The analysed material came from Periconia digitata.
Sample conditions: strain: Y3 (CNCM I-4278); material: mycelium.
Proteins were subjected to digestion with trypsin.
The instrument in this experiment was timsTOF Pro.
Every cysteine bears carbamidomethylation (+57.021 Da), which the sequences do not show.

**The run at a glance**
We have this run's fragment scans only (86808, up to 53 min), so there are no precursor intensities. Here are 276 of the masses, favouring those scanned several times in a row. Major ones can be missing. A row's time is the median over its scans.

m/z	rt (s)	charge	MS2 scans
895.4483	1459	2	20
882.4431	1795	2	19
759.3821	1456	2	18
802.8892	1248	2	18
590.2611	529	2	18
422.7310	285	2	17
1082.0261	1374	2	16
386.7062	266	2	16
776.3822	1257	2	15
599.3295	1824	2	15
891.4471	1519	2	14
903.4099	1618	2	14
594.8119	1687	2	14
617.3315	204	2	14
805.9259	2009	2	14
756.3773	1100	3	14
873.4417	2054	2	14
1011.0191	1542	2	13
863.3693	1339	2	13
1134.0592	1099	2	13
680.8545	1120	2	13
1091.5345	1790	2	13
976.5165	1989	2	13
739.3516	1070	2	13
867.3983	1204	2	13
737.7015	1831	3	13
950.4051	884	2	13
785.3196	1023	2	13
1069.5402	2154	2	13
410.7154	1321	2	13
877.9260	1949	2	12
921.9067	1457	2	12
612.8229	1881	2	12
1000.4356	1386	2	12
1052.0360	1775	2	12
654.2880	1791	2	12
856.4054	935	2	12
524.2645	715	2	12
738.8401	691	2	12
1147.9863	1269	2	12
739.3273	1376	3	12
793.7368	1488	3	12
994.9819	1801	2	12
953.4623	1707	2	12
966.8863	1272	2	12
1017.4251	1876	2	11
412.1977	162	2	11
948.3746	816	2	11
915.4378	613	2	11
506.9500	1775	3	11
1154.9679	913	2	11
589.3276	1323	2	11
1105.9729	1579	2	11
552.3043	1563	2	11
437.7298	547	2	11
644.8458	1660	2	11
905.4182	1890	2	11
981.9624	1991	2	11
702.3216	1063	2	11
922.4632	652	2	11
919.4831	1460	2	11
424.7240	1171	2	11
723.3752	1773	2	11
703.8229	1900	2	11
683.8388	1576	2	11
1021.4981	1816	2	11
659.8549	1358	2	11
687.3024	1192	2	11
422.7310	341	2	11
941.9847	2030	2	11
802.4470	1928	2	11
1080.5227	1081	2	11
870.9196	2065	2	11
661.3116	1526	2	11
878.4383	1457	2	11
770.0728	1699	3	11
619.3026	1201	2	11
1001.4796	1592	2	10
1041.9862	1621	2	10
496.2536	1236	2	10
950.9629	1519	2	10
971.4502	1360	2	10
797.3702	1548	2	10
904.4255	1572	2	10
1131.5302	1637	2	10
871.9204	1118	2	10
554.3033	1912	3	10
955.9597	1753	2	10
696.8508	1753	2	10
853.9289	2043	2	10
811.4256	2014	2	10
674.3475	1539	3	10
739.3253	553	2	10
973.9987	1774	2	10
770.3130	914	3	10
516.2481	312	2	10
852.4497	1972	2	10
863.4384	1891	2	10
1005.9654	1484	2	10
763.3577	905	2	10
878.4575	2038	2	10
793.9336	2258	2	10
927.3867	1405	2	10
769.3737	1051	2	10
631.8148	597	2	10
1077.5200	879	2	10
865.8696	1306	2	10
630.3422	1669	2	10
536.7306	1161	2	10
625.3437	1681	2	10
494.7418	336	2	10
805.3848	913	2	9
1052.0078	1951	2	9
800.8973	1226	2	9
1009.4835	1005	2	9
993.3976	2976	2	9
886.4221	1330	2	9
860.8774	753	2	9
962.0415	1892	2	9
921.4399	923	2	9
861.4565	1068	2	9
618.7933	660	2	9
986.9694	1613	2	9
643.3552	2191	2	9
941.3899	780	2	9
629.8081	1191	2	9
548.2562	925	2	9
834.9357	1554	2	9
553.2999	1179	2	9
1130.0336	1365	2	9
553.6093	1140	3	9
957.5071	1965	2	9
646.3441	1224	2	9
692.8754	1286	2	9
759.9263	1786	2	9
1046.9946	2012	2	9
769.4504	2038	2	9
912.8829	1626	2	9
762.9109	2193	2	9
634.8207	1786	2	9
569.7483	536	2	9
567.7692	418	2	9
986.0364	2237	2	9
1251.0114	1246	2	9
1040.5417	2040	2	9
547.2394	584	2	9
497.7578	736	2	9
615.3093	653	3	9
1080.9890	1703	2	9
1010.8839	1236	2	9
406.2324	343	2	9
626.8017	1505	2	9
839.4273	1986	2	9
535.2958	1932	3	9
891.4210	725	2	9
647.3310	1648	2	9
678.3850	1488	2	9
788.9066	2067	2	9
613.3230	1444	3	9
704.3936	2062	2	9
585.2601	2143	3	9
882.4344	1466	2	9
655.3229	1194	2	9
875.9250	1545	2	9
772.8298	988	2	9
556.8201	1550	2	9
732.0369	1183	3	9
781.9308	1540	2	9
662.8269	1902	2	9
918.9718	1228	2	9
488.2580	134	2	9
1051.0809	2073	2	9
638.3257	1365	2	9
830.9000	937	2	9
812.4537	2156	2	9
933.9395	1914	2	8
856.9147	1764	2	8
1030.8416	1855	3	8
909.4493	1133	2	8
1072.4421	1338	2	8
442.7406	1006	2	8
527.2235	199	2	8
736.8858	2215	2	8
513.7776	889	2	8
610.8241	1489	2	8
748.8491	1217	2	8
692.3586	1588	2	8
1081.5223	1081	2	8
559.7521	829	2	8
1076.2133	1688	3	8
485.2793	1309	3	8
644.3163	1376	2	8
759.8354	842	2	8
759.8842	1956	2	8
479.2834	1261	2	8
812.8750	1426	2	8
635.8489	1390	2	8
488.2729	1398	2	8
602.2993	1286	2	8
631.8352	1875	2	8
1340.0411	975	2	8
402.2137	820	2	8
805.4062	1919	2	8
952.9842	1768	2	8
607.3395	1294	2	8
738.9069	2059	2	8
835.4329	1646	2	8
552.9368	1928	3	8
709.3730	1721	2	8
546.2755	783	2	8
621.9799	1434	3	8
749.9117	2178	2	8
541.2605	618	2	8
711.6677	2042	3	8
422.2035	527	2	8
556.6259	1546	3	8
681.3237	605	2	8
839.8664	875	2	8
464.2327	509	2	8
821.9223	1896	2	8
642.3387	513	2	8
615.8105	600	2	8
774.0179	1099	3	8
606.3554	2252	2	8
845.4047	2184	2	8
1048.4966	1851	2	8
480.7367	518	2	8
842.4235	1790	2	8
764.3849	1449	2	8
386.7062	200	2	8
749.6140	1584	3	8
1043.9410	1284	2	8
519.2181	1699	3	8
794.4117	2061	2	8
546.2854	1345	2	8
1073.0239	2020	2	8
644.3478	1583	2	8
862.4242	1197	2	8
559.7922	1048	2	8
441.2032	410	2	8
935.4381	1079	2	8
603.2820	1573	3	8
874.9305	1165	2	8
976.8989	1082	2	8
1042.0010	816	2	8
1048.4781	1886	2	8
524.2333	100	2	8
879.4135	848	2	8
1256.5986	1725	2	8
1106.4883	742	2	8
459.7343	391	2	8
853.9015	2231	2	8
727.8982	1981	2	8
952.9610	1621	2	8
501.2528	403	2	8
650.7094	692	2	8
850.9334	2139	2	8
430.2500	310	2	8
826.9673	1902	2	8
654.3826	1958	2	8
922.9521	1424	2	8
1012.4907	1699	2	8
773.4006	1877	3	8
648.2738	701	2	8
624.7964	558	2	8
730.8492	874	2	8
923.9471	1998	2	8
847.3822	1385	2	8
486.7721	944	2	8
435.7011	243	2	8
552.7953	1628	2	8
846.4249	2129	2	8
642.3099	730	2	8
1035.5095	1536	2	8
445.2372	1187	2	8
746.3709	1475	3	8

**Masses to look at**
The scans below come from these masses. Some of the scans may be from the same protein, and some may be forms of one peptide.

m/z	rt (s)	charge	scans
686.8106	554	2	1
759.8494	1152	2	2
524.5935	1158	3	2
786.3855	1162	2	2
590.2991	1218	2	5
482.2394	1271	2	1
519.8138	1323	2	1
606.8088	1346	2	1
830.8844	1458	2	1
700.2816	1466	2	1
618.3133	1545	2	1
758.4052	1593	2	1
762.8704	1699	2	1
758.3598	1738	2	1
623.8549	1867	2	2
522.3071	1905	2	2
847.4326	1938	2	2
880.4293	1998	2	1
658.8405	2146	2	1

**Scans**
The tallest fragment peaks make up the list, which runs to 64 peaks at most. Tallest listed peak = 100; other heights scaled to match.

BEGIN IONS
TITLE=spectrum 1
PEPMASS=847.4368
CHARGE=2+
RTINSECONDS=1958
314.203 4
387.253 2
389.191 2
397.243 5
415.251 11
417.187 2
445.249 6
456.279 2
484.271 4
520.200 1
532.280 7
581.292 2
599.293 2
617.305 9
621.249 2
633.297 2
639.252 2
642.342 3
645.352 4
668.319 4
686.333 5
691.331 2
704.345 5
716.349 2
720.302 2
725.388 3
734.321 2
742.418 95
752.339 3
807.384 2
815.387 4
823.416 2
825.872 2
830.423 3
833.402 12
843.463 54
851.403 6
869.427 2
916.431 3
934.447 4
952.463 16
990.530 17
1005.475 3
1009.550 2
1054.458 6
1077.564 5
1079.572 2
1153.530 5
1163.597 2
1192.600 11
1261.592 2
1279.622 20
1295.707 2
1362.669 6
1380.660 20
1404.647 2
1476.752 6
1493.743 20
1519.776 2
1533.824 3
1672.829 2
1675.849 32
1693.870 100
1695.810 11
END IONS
Labelled peaks:
445.25 → y4+
532.28 → y5+ +S
645.35 → y6+ +L
742.42 → y7+ +P
843.46 → y8+ +T
990.53 → y9+ +F
1077.56 → y10+ +S
1192.60 → y11+ +D
1279.62 → y12+ +S
1380.66 → y13+ +T
1493.74 → y14+ +L
314.20 → b3+ +SIL
415.25 → b4+ +T
617.31 → b6+ +SD
704.35 → b7+ +S
851.40 → b8+ +F
952.46 → b9+ +T
1519.78 → b15+
725.39 → y7-NH3+
1261.59 → y12-H2O+
1362.67 → y13-H2O+
1476.75 → y14-NH3+
397.24 → b4-H2O+
484.27 → b5-H2O+
599.29 → b6-H2O+
686.33 → b7-H2O+
833.40 → b8-H2O+
934.45 → b9-H2O+
823.42 → a8+
1693.87 → precursor+
Top candidate: SILTSDSFTPLSGNVR
How sure: 0.99
Could also be: none found
Source protein: Neutral ceramidase (PDIGIT_LOCUS15731, A0A9W4UY16)

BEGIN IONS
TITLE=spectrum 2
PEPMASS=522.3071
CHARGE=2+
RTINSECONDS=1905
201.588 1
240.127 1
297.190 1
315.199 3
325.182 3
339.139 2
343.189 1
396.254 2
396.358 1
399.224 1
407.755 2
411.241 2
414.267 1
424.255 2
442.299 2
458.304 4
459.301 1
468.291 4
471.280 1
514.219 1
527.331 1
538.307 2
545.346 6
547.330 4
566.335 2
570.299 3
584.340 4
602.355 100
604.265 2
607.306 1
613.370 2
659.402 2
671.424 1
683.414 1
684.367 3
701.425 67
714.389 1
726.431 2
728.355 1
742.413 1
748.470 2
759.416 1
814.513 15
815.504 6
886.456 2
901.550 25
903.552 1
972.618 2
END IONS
Labelled peaks:
458.30 → y4+
545.35 → y5+ +S
602.36 → y6+ +G
701.43 → y7+ +V
814.51 → y8+ +L
407.76 → y8++
901.55 → y9+ +S
343.19 → b4+
527.33 → y5-H2O+
584.34 → y6-H2O+
683.41 → y7-H2O+
325.18 → b4-H2O+
424.26 → b5-H2O+
315.20 → a4+
Top candidate: AASLVGSILGR
How sure: 0.99
Could also be: none found
Source protein: VOC domain-containing protein (PDIGIT_LOCUS11991, A0A9W4XSB8)

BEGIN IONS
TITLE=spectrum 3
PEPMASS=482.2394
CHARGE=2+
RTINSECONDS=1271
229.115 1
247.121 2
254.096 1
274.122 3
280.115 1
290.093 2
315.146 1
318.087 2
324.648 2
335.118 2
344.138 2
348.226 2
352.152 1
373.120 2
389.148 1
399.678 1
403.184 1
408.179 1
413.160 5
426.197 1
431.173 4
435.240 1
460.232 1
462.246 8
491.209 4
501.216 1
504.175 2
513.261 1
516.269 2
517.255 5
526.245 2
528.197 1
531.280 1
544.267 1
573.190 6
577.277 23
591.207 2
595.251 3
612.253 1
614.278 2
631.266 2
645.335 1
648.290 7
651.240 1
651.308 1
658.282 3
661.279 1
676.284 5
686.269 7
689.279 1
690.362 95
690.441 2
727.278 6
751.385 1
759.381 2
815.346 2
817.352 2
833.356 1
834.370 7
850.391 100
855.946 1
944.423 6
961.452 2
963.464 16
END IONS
Labelled peaks:
577.28 → y5+
690.36 → y6+ +L
850.39 → y7+ +C
274.12 → b2+ +LC
833.36 → y7-NH3+
686.27 → b6-H2O+
389.15 → int(CLD)
504.18 → int(CLDD)
Top candidate: LCLDDSIK
How sure: 0.70
Could also be: none found
Source protein: Phospholipid-transporting ATPase (PDIGIT_LOCUS1489, A0A9W4U3B6), if the peptide is right

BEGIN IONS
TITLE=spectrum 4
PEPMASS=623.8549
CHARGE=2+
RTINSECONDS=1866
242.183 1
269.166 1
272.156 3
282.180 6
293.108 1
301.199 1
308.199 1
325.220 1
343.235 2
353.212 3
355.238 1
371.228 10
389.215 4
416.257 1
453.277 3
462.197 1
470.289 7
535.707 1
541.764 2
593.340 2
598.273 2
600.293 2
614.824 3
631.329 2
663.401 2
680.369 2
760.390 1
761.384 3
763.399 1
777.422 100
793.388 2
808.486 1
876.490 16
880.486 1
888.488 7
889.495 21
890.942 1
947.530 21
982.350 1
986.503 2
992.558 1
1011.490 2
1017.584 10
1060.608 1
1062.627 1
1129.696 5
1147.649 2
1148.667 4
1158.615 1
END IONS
Labelled peaks:
680.37 → y5+
777.42 → y6+ +P
389.22 → y6++
876.49 → y7+ +V
947.53 → y8+ +A
1060.61 → y9+ +L
1147.65 → y10+ +S
371.23 → b4+
470.29 → b5+ +V
808.49 → b8+ +PQL
760.39 → y6-NH3+
282.18 → b3-H2O+
353.21 → b4-H2O+
343.24 → a4+
Top candidate: VSLAVPQLYTR
How sure: 0.99
Could also be: none found
Source protein: Phospholipid-transporting ATPase (PDIGIT_LOCUS1489, A0A9W4U3B6)

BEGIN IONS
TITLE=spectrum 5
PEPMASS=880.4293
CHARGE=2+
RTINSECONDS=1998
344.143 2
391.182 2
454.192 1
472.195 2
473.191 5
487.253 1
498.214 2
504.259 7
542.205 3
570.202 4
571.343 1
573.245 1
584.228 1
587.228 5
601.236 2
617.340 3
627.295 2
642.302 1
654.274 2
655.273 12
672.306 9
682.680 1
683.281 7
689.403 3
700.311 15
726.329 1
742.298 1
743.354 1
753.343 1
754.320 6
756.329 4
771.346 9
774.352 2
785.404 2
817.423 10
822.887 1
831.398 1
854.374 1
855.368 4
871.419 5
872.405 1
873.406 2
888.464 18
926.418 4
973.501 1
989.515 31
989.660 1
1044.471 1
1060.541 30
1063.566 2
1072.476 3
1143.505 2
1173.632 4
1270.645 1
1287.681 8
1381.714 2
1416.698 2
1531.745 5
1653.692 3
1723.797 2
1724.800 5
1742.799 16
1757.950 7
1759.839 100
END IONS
Labelled peaks:
391.18 → y3+ +DEK
504.26 → y4+ +L
617.34 → y5+ +L
817.42 → y7+ +EA
888.46 → y8+ +A
989.52 → y9+ +T
1060.54 → y10+ +A
1173.63 → y11+ +L
1287.68 → y12+ +N
1416.70 → y13+ +E
1531.75 → y14+ +D
344.14 → b3+ +VED
473.19 → b4+ +E
587.23 → b5+ +N
700.31 → b6+ +L
771.35 → b7+ +A
872.41 → b8+ +T
1072.48 → b10+ +AE
1143.51 → b11+ +A
1270.65 → y12-NH3+
570.20 → b5-NH3+
683.28 → b6-NH3+
753.34 → b7-H2O+
754.32 → b7-NH3+
854.37 → b8-H2O+
855.37 → b8-NH3+
926.42 → b9-NH3+
743.35 → a7+
871.42 → precursor-H2O++
Top candidate: VEDENLATAEALLDEK
How sure: 0.99
Could also be: none found
Source protein: Phospholipid-transporting ATPase (PDIGIT_LOCUS1489, A0A9W4U3B6)

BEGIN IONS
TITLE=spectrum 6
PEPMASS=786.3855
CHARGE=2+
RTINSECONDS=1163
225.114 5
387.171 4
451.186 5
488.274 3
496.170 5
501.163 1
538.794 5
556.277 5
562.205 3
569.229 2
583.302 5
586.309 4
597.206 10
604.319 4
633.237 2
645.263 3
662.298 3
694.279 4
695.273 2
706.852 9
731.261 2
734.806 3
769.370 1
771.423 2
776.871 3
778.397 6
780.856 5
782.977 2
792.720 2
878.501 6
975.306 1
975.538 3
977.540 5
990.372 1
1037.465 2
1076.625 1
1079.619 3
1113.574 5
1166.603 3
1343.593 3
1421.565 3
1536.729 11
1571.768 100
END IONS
Labelled peaks:
488.27 → y4+
878.50 → y8+
975.54 → y9+ +P
1076.63 → y10+ +T
538.79 → y10++
496.17 → b4+
694.28 → b6+ +TP
387.17 → b7-H2O++
1571.77 → precursor+
Top candidate: ENHDTPPPVPALER
How sure: 0.60
Could also be: none found
Source protein: Phospholipid-transporting ATPase (PDIGIT_LOCUS1489, A0A9W4U3B6), if the peptide is right

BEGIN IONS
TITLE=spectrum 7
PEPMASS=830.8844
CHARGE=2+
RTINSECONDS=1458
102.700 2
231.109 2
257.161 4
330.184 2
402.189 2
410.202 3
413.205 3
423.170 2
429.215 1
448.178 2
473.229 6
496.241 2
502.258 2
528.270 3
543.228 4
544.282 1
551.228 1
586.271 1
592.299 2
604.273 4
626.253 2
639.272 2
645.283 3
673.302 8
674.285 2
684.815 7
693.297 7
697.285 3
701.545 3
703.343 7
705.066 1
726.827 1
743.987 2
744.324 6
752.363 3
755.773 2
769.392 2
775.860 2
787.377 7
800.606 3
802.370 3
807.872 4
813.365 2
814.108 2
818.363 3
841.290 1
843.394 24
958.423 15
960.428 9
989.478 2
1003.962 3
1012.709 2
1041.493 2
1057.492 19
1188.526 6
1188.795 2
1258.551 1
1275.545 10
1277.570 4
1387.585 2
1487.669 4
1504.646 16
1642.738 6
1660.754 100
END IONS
Labelled peaks:
673.30 → y5+
843.39 → y7+ +GL
958.42 → y8+ +D
1057.49 → y9+ +V
1188.53 → y10+ +M
1275.55 → y11+ +S
1504.65 → y13+ +TQ
802.37 → y14++ +V
473.23 → b5+
604.27 → b6+ +M
703.34 → b7+ +V
818.36 → b8+ +D
413.21 → y7-H2O++
1258.55 → y11-NH3+
693.30 → y12-H2O++
744.32 → y13-NH3++
586.27 → b6-H2O+
1660.75 → precursor+
Top candidate: GVTQSMVDGLEMEHK
How sure: 0.90
Could also be: none found
Source protein: VOC domain-containing protein (PDIGIT_LOCUS11991, A0A9W4XSB8)

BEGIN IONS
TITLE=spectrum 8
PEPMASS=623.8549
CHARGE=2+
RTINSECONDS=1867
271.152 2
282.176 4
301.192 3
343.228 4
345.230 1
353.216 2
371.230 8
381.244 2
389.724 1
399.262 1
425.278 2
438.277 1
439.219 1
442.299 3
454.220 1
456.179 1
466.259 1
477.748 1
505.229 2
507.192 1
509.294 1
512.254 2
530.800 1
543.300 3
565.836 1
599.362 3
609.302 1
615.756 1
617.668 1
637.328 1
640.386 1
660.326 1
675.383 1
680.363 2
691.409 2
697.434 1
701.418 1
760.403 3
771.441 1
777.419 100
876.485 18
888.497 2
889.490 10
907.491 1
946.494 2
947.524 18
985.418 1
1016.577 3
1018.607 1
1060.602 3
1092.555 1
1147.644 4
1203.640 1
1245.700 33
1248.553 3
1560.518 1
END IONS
Same precursor as scan 4 and at about the same time. The peaks in common include scan 4's b4+, y5+, y6+, y7+, y8+, y9+ and y10+.
Labelled peaks:
439.22 → y3+ +YTR
680.36 → y5+ +QL
777.42 → y6+ +P
876.49 → y7+ +V
947.52 → y8+ +A
1060.60 → y9+ +L
530.80 → y9++
1147.64 → y10+ +S
371.23 → b4+
760.40 → y6-NH3+
282.18 → b3-H2O+
353.22 → b4-H2O+
381.24 → int(LAVP)
Top candidate: VSLAVPQLYTR
How sure: 0.99
Could also be: none found
Source protein: Phospholipid-transporting ATPase (PDIGIT_LOCUS1489, A0A9W4U3B6)

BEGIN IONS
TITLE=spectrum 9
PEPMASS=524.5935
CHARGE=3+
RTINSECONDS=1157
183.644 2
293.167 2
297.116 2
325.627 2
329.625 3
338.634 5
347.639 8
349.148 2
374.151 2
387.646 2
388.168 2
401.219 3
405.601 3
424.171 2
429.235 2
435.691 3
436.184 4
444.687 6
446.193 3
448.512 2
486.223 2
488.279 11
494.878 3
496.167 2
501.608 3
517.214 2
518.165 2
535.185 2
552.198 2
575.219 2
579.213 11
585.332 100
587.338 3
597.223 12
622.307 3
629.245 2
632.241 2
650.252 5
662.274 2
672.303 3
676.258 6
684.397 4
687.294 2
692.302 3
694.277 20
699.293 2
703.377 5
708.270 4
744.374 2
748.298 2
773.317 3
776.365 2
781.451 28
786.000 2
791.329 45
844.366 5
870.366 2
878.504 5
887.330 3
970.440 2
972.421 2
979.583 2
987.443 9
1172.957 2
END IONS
Labelled peaks:
488.28 → y4+
585.33 → y5+ +P
293.17 → y5++
684.40 → y6+ +V
781.45 → y7+ +P
878.50 → y8+ +P
496.17 → b4+
597.22 → b5+ +T
694.28 → b6+ +P
347.64 → b6++
791.33 → b7+ +P
444.69 → b8++ +P
987.44 → b9+ +V
579.21 → b5-H2O+
676.26 → b6-H2O+
338.63 → b6-H2O++
773.32 → b7-H2O+
387.65 → b7-NH3++
870.37 → b8-H2O+
435.69 → b8-H2O++
436.18 → b8-NH3++
Top candidate: ENHDTPPPVPALER
How sure: 0.90
Could also be: none found
Source protein: Phospholipid-transporting ATPase (PDIGIT_LOCUS1489, A0A9W4U3B6)

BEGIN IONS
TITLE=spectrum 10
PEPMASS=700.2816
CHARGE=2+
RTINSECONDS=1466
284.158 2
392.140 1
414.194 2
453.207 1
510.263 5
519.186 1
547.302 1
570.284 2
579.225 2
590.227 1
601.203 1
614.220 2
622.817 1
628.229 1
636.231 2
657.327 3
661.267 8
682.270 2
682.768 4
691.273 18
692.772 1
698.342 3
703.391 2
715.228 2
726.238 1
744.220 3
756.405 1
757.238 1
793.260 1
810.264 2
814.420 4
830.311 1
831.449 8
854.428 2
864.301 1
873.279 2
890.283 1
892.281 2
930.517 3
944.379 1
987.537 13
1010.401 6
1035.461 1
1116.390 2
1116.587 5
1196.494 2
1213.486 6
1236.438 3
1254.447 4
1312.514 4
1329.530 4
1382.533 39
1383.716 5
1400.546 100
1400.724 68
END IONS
Labelled peaks: -
Top candidate: none found

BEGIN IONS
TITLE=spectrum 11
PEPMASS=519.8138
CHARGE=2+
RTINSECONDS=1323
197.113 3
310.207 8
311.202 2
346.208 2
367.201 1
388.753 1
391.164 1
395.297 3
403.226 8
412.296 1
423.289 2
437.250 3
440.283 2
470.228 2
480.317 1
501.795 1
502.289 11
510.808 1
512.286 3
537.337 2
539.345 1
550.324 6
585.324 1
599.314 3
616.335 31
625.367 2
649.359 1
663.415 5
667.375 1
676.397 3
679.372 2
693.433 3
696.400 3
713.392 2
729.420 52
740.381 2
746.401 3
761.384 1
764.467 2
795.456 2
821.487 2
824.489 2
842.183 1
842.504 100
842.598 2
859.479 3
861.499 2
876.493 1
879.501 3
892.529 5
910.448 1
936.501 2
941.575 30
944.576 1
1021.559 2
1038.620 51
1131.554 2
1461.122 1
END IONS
Labelled peaks:
346.21 → y3+ +QAK
403.23 → y4+ +G
502.29 → y5+ +V
616.34 → y6+ +N
729.42 → y7+ +L
842.50 → y8+ +L
941.58 → y9+ +V
310.21 → b3+ +PVL
423.29 → b4+ +L
537.34 → b5+ +N
693.43 → b7+ +VG
821.49 → b8+ +Q
892.53 → b9+ +A
599.31 → y6-NH3+
676.40 → b7-NH3+
395.30 → a4+
510.81 → precursor-H2O++
1038.62 → precursor+
440.28 → int(VLLN)
Top candidate: PVLLNVGQAK
How sure: 0.99
Could also be: none found
Source protein: Neutral ceramidase (PDIGIT_LOCUS15731, A0A9W4UY16)

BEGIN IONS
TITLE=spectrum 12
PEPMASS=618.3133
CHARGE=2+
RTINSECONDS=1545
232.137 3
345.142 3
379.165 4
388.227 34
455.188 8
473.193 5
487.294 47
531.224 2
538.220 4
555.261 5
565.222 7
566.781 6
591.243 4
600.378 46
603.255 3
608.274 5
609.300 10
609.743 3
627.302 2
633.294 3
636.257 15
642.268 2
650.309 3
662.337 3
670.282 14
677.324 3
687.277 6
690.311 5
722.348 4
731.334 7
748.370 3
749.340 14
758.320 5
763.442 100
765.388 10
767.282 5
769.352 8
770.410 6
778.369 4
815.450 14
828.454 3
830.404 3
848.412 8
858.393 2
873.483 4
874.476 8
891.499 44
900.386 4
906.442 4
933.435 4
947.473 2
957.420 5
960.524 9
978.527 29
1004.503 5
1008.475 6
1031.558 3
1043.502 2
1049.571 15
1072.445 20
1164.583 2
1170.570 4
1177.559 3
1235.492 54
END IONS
Labelled peaks:
232.14 → y2+ +GR
388.23 → y4+ +GV
487.29 → y5+ +V
600.38 → y6+ +L
763.44 → y7+ +Y
891.50 → y8+ +Q
978.53 → y9+ +S
1049.57 → y10+ +A
1164.58 → y11+ +D
345.14 → b4+
473.19 → b5+ +Q
636.26 → b6+ +Y
749.34 → b7+ +L
848.41 → b8+ +V
1004.50 → b10+ +GV
874.48 → y8-NH3+
960.52 → y9-H2O+
1031.56 → y10-H2O+
455.19 → b5-H2O+
731.33 → b7-H2O+
830.40 → b8-H2O+
1043.50 → b11-H2O+
609.30 → precursor-H2O++
Top candidate: ADASQYLVGVGR
How sure: 0.99
Could also be: none found
Source protein: Neutral ceramidase (PDIGIT_LOCUS15731, A0A9W4UY16)

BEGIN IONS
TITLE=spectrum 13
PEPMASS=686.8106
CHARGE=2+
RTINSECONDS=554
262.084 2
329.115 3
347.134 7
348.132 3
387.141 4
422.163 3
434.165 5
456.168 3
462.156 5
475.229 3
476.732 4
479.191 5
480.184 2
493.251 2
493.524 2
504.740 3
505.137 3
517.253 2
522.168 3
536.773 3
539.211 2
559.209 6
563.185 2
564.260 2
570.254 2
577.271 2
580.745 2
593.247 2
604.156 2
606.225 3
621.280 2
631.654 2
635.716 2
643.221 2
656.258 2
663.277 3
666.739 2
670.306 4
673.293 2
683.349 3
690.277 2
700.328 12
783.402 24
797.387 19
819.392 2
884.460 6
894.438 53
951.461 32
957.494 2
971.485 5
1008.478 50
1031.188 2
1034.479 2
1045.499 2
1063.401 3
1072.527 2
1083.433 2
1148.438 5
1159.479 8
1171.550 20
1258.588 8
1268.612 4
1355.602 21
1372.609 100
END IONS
Labelled peaks:
475.23 → y4+
700.33 → y6+ +PQ
797.39 → y7+ +P
894.44 → y8+ +P
951.46 → y9+ +G
1008.48 → y10+ +G
504.74 → y10++
1171.55 → y11+ +Y
1258.59 → y12+ +S
422.16 → b4+
479.19 → b5+ +G
673.29 → b7+ +PP
577.27 → y11-H2O++
621.28 → y12-NH3++
347.13 → b3-H2O+
462.16 → b5-NH3+
559.21 → b6-NH3+
656.26 → b7-NH3+
Top candidate: NSYGGPPPQQDGR
How sure: 0.99
Could also be: none found
Source protein: Phospholipid-transporting ATPase (PDIGIT_LOCUS1489, A0A9W4U3B6)

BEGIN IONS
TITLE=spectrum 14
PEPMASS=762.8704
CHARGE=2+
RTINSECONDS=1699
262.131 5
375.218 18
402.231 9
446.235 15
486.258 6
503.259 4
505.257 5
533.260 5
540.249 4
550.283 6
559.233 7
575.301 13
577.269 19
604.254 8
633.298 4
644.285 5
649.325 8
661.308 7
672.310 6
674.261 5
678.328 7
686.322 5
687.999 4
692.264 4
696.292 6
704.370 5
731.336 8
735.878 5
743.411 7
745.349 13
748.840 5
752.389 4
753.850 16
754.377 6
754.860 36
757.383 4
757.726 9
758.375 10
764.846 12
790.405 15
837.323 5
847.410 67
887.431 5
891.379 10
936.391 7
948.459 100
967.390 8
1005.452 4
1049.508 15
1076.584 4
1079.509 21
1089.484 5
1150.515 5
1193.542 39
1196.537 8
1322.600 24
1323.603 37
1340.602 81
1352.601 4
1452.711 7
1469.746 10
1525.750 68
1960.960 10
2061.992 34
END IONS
Labelled peaks:
375.22 → y3+ +LDK
575.30 → y5+ +AE
790.41 → y7+ +SQ
847.41 → y8+ +G
948.46 → y9+ +T
1079.51 → y10+ +M
540.25 → y10++
1193.54 → y11+ +N
1340.60 → y12+ +F
446.24 → b4+
577.27 → b5+ +M
678.33 → b6+ +T
1150.52 → b11+
486.26 → y4-H2O+
686.32 → y6-NH3+
1322.60 → y12-H2O+
1323.60 → y12-NH3+
661.31 → b6-NH3+
Top candidate: AIFNMTGSQAELDK
How sure: 0.99
Could also be: none found
Source protein: Phospholipid-transporting ATPase (PDIGIT_LOCUS1489, A0A9W4U3B6)

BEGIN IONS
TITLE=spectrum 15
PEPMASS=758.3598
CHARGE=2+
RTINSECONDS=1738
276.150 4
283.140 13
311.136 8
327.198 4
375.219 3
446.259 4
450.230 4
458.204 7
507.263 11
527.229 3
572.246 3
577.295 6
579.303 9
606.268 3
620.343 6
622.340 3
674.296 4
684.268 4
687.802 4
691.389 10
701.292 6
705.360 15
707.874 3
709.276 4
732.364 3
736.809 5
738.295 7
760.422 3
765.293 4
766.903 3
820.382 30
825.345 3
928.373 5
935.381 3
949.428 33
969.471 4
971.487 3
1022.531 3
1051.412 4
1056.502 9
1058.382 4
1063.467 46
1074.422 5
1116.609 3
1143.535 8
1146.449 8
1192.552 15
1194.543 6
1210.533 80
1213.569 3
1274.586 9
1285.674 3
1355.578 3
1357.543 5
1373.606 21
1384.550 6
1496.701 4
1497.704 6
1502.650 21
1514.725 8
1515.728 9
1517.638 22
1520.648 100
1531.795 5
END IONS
Labelled peaks:
507.26 → y4+
620.34 → y5+ +I
691.39 → y6+ +A
969.47 → y8+ +DY
1056.50 → y9+ +S
1143.54 → y10+ +S
1274.59 → y11+ +M
825.35 → b8+
1194.54 → b12+
Top candidate: AAVMSSDYAIGQFR
How sure: 0.90
Could also be: none found
Source protein: Phospholipid-transporting ATPase (PDIGIT_LOCUS1489, A0A9W4U3B6)

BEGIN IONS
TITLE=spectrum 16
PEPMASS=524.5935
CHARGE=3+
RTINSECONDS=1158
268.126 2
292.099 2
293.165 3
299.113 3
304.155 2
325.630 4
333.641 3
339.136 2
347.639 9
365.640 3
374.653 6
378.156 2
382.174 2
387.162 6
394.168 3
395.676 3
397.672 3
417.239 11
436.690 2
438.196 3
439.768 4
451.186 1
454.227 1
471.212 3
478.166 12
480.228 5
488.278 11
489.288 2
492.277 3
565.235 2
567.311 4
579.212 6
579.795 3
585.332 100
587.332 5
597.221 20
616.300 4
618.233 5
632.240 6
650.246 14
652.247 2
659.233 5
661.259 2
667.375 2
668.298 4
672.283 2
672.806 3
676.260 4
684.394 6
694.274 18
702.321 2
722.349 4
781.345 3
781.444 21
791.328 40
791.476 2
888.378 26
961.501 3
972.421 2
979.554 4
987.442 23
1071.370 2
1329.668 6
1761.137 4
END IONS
Same precursor as scan 9 and at about the same time. The peaks in common include scan 9's b6++, b7+, b9+, y4+, y5+, y5++, y6+ and y7+.
Labelled peaks:
304.16 → y2+ +ER
417.24 → y3+ +L
488.28 → y4+ +A
585.33 → y5+ +P
293.17 → y5++
684.39 → y6+ +V
781.44 → y7+ +P
597.22 → b5+
299.11 → b5++
694.27 → b6+ +P
347.64 → b6++
791.33 → b7+ +P
888.38 → b8+ +P
987.44 → b9+ +V
567.31 → y5-H2O+
667.38 → y6-NH3+
478.17 → b4-H2O+
579.21 → b5-H2O+
676.26 → b6-H2O+
387.16 → b7-H2O++
451.19 → int(HDTP)
Top candidate: ENHDTPPPVPALER
How sure: 0.99
Could also be: none found
Source protein: Phospholipid-transporting ATPase (PDIGIT_LOCUS1489, A0A9W4U3B6)

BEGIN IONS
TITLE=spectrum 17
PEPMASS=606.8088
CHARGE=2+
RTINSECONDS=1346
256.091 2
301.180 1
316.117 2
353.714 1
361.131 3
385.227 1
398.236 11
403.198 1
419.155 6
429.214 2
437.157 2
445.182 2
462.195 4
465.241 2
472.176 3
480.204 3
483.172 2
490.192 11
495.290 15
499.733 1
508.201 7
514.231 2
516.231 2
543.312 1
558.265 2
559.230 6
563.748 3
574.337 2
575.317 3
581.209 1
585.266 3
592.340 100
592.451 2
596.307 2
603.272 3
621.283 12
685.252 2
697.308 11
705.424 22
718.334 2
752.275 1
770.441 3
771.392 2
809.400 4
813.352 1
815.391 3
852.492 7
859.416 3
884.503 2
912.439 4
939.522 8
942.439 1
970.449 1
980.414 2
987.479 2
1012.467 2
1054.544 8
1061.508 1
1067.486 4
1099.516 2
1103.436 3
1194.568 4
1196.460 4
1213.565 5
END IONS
Labelled peaks:
398.24 → y4+
495.29 → y5+ +P
592.34 → y6+ +P
705.42 → y7+ +I
852.49 → y8+ +F
939.52 → y9+ +S
1054.54 → y10+ +D
361.13 → b4+
508.20 → b5+ +F
621.28 → b6+ +I
718.33 → b7+ +P
815.39 → b8+ +P
912.44 → b9+ +P
575.32 → y6-NH3+
256.09 → b3-H2O+
490.19 → b5-H2O+
603.27 → b6-H2O+
480.20 → a5+
Top candidate: ASDSFIPPPPGK
How sure: 0.99
Could also be: none found
Source protein: Phospholipid-transporting ATPase (PDIGIT_LOCUS1489, A0A9W4U3B6)

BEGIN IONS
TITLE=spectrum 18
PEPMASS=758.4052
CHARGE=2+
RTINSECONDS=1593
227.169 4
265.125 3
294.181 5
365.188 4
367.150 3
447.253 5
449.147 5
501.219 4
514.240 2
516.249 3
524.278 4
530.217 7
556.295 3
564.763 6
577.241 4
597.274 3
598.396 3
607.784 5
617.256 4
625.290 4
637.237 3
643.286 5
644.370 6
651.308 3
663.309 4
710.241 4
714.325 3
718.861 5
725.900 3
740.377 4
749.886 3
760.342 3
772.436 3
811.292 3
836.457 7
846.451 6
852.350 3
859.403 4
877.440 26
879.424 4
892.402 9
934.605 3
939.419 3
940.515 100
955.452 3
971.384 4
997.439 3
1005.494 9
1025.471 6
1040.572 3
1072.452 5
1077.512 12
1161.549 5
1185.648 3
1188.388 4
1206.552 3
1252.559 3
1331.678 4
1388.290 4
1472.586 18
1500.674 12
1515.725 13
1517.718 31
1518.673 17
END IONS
Labelled peaks:
644.37 → y6+
772.44 → y7+ +Q
940.52 → y9+ +PA
1331.68 → y12+ +EYV
1185.65 → y11-NH3+
749.89 → precursor-NH3++
Top candidate: AIEYVPAQSIAPTR
How sure: 0.30
Could also be: none found
Source protein: VOC domain-containing protein (PDIGIT_LOCUS11991, A0A9W4XSB8), if the peptide is right

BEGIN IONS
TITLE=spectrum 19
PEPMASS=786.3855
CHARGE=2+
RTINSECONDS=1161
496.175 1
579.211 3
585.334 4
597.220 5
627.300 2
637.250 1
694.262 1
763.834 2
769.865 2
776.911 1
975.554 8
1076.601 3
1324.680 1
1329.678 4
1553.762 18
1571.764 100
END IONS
The same neutral mass as scan 9, in a different charge state and at about the same time. Recurring here: scan 9's b4+, b5+ and y5+.
Labelled peaks:
585.33 → y5+
975.55 → y9+
1076.60 → y10+ +T
496.18 → b4+
597.22 → b5+ +T
579.21 → b5-H2O+
1571.76 → precursor+
Top candidate: ENHDTPPPVPALER
How sure: 0.60
Could also be: none found
Source protein: Phospholipid-transporting ATPase (PDIGIT_LOCUS1489, A0A9W4U3B6), if the peptide is right

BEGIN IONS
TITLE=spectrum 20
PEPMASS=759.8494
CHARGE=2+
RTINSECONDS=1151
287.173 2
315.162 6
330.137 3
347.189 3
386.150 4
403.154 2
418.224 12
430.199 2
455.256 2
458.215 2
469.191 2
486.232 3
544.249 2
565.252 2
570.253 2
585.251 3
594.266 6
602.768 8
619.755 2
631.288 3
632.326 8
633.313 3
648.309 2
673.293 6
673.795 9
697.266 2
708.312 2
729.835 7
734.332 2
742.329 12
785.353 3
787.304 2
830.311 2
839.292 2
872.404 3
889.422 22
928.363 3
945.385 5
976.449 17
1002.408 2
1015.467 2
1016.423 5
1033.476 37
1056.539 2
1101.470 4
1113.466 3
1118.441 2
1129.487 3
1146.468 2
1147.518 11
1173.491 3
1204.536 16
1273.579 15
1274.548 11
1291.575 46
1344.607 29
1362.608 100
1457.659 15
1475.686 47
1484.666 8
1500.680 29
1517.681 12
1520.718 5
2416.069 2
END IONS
Labelled peaks: -
Top candidate: unknown

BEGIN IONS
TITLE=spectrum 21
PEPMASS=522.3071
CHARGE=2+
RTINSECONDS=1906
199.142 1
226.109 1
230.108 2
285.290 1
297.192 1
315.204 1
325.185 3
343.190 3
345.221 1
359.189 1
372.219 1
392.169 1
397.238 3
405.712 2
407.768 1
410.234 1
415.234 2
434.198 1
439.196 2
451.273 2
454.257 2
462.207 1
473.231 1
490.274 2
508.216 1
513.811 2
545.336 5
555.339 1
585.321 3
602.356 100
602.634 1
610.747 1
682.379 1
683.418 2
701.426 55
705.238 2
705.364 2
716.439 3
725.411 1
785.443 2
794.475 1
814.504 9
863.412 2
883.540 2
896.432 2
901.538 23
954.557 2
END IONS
The same precursor as scan 2 and at about the same time. Shared peaks include that scan's y5+, y6+, y7+, y8+ and y9+.
Labelled peaks:
345.22 → y3+ +LGR
545.34 → y5+ +SI
602.36 → y6+ +G
701.43 → y7+ +V
814.50 → y8+ +L
901.54 → y9+ +S
451.27 → y9++
683.42 → y7-H2O+
954.56 → y10-H2O+
325.19 → b4-H2O+
794.48 → b9-H2O+
Top candidate: AASLVGSILGR
How sure: 0.99
Could also be: none found
Source protein: VOC domain-containing protein (PDIGIT_LOCUS11991, A0A9W4XSB8)

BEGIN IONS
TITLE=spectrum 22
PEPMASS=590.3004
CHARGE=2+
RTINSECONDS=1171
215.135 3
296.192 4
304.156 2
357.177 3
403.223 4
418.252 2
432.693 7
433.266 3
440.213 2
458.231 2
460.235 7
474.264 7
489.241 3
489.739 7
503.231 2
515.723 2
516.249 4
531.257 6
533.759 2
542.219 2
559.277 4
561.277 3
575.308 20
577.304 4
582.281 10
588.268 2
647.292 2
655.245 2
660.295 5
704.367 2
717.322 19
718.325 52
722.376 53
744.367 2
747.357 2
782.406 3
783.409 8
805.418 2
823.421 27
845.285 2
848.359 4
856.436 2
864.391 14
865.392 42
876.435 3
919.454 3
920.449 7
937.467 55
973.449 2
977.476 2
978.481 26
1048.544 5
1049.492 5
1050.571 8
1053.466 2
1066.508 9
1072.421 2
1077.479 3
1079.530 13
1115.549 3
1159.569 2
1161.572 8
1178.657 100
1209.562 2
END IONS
Labelled peaks:
304.16 → y2+ +ER
403.22 → y3+ +V
474.26 → y4+ +A
575.31 → y5+ +T
722.38 → y6+ +F
823.42 → y7+ +T
937.47 → y8+ +N
1066.51 → y9+ +E
533.76 → y9++
357.18 → b3+ +LEN
458.23 → b4+ +T
876.44 → b8+
704.37 → y6-H2O+
805.42 → y7-H2O+
919.45 → y8-H2O+
920.45 → y8-NH3+
460.24 → y8-H2O++
1049.49 → y9-NH3+
440.21 → b4-H2O+
588.27 → b5-NH3+
215.14 → a2+
Top candidate: LENTFTAVER
How sure: 0.99
Could also be: none found
Source protein: Neutral ceramidase (PDIGIT_LOCUS15731, A0A9W4UY16)
Probable second peptide in the scan: VTLFGENQNR (2+), giving y4+ 531.26, y6+ 717.32, y7+ 864.39, y8+ 977.48

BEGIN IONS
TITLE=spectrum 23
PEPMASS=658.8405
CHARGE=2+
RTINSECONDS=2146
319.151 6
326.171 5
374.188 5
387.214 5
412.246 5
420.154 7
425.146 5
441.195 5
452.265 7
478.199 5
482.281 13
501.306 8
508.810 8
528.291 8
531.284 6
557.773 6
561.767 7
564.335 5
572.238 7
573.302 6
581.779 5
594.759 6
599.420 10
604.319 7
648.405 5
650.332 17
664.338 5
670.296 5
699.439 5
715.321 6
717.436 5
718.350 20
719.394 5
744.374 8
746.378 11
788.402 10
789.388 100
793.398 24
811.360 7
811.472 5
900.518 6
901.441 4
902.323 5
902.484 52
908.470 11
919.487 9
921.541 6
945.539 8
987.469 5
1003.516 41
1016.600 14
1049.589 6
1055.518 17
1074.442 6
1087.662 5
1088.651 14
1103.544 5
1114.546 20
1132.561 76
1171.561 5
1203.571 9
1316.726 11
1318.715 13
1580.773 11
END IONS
Labelled peaks:
604.32 → y4+
718.35 → y5+ +N
789.39 → y6+ +A
902.48 → y7+ +I
1003.52 → y8+ +T
1132.56 → y9+ +E
528.29 → b5+
1114.55 → y9-H2O+
557.77 → y9-H2O++
650.33 → precursor-NH3++
Top candidate: LAETIANFFYK
How sure: 0.98
Could also be: none found
Source protein: Phospholipid-transporting ATPase (PDIGIT_LOCUS1489, A0A9W4U3B6)

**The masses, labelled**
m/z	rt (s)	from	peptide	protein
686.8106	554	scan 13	NSYGGPPPQQDGR	Phospholipid-transporting ATPase (A0A9W4U3B6)
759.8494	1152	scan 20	not assigned	-
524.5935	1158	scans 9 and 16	ENHDTPPPVPALER	Phospholipid-transporting ATPase (A0A9W4U3B6)
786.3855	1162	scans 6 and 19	ENHDTPPPVPALER (uncertain)	Phospholipid-transporting ATPase (A0A9W4U3B6), if the peptide is right
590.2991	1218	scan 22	LENTFTAVER	Neutral ceramidase (A0A9W4UY16)
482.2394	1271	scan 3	LCLDDSIK (uncertain)	Phospholipid-transporting ATPase (A0A9W4U3B6), if the peptide is right
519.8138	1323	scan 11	PVLLNVGQAK	Neutral ceramidase (A0A9W4UY16)
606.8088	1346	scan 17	ASDSFIPPPPGK	Phospholipid-transporting ATPase (A0A9W4U3B6)
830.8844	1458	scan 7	GVTQSMVDGLEMEHK	VOC domain-containing protein (A0A9W4XSB8)
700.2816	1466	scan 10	not assigned	-
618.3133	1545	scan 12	ADASQYLVGVGR	Neutral ceramidase (A0A9W4UY16)
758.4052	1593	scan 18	AIEYVPAQSIAPTR (only a guess)	VOC domain-containing protein (A0A9W4XSB8), if the peptide is right
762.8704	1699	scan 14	AIFNMTGSQAELDK	Phospholipid-transporting ATPase (A0A9W4U3B6)
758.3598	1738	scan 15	AAVMSSDYAIGQFR	Phospholipid-transporting ATPase (A0A9W4U3B6)
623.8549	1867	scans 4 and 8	VSLAVPQLYTR	Phospholipid-transporting ATPase (A0A9W4U3B6)
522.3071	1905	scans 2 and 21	AASLVGSILGR	VOC domain-containing protein (A0A9W4XSB8)
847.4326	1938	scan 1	SILTSDSFTPLSGNVR	Neutral ceramidase (A0A9W4UY16)
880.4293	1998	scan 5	VEDENLATAEALLDEK	Phospholipid-transporting ATPase (A0A9W4U3B6)
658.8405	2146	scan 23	LAETIANFFYK	Phospholipid-transporting ATPase (A0A9W4U3B6)

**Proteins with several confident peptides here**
- Scans 1, 11, 12 and 22: 4 peptides of Neutral ceramidase (PDIGIT_LOCUS15731, A0A9W4UY16). These scans cover residues 57-68, 380-395, 475-484 and 663-672 of its 751 residues.
- Scans 2, 7 and 21: 2 peptides of VOC domain-containing protein (PDIGIT_LOCUS11991, A0A9W4XSB8). These scans cover residues 509-519 and 721-735 of its 758 residues. Scan 18 may belong here too.
- Scans 4, 5, 8, 9, 13, 14, 15, 16, 17 and 23: 8 peptides of Phospholipid-transporting ATPase (PDIGIT_LOCUS1489, A0A9W4U3B6). These scans cover residues 965-980, 982-995, 1092-1105, 1122-1132, 1186-1196, 1363-1374, 1491-1503 and 1528-1541 of its 1553 residues. Scans 3, 6 and 19 may belong here too.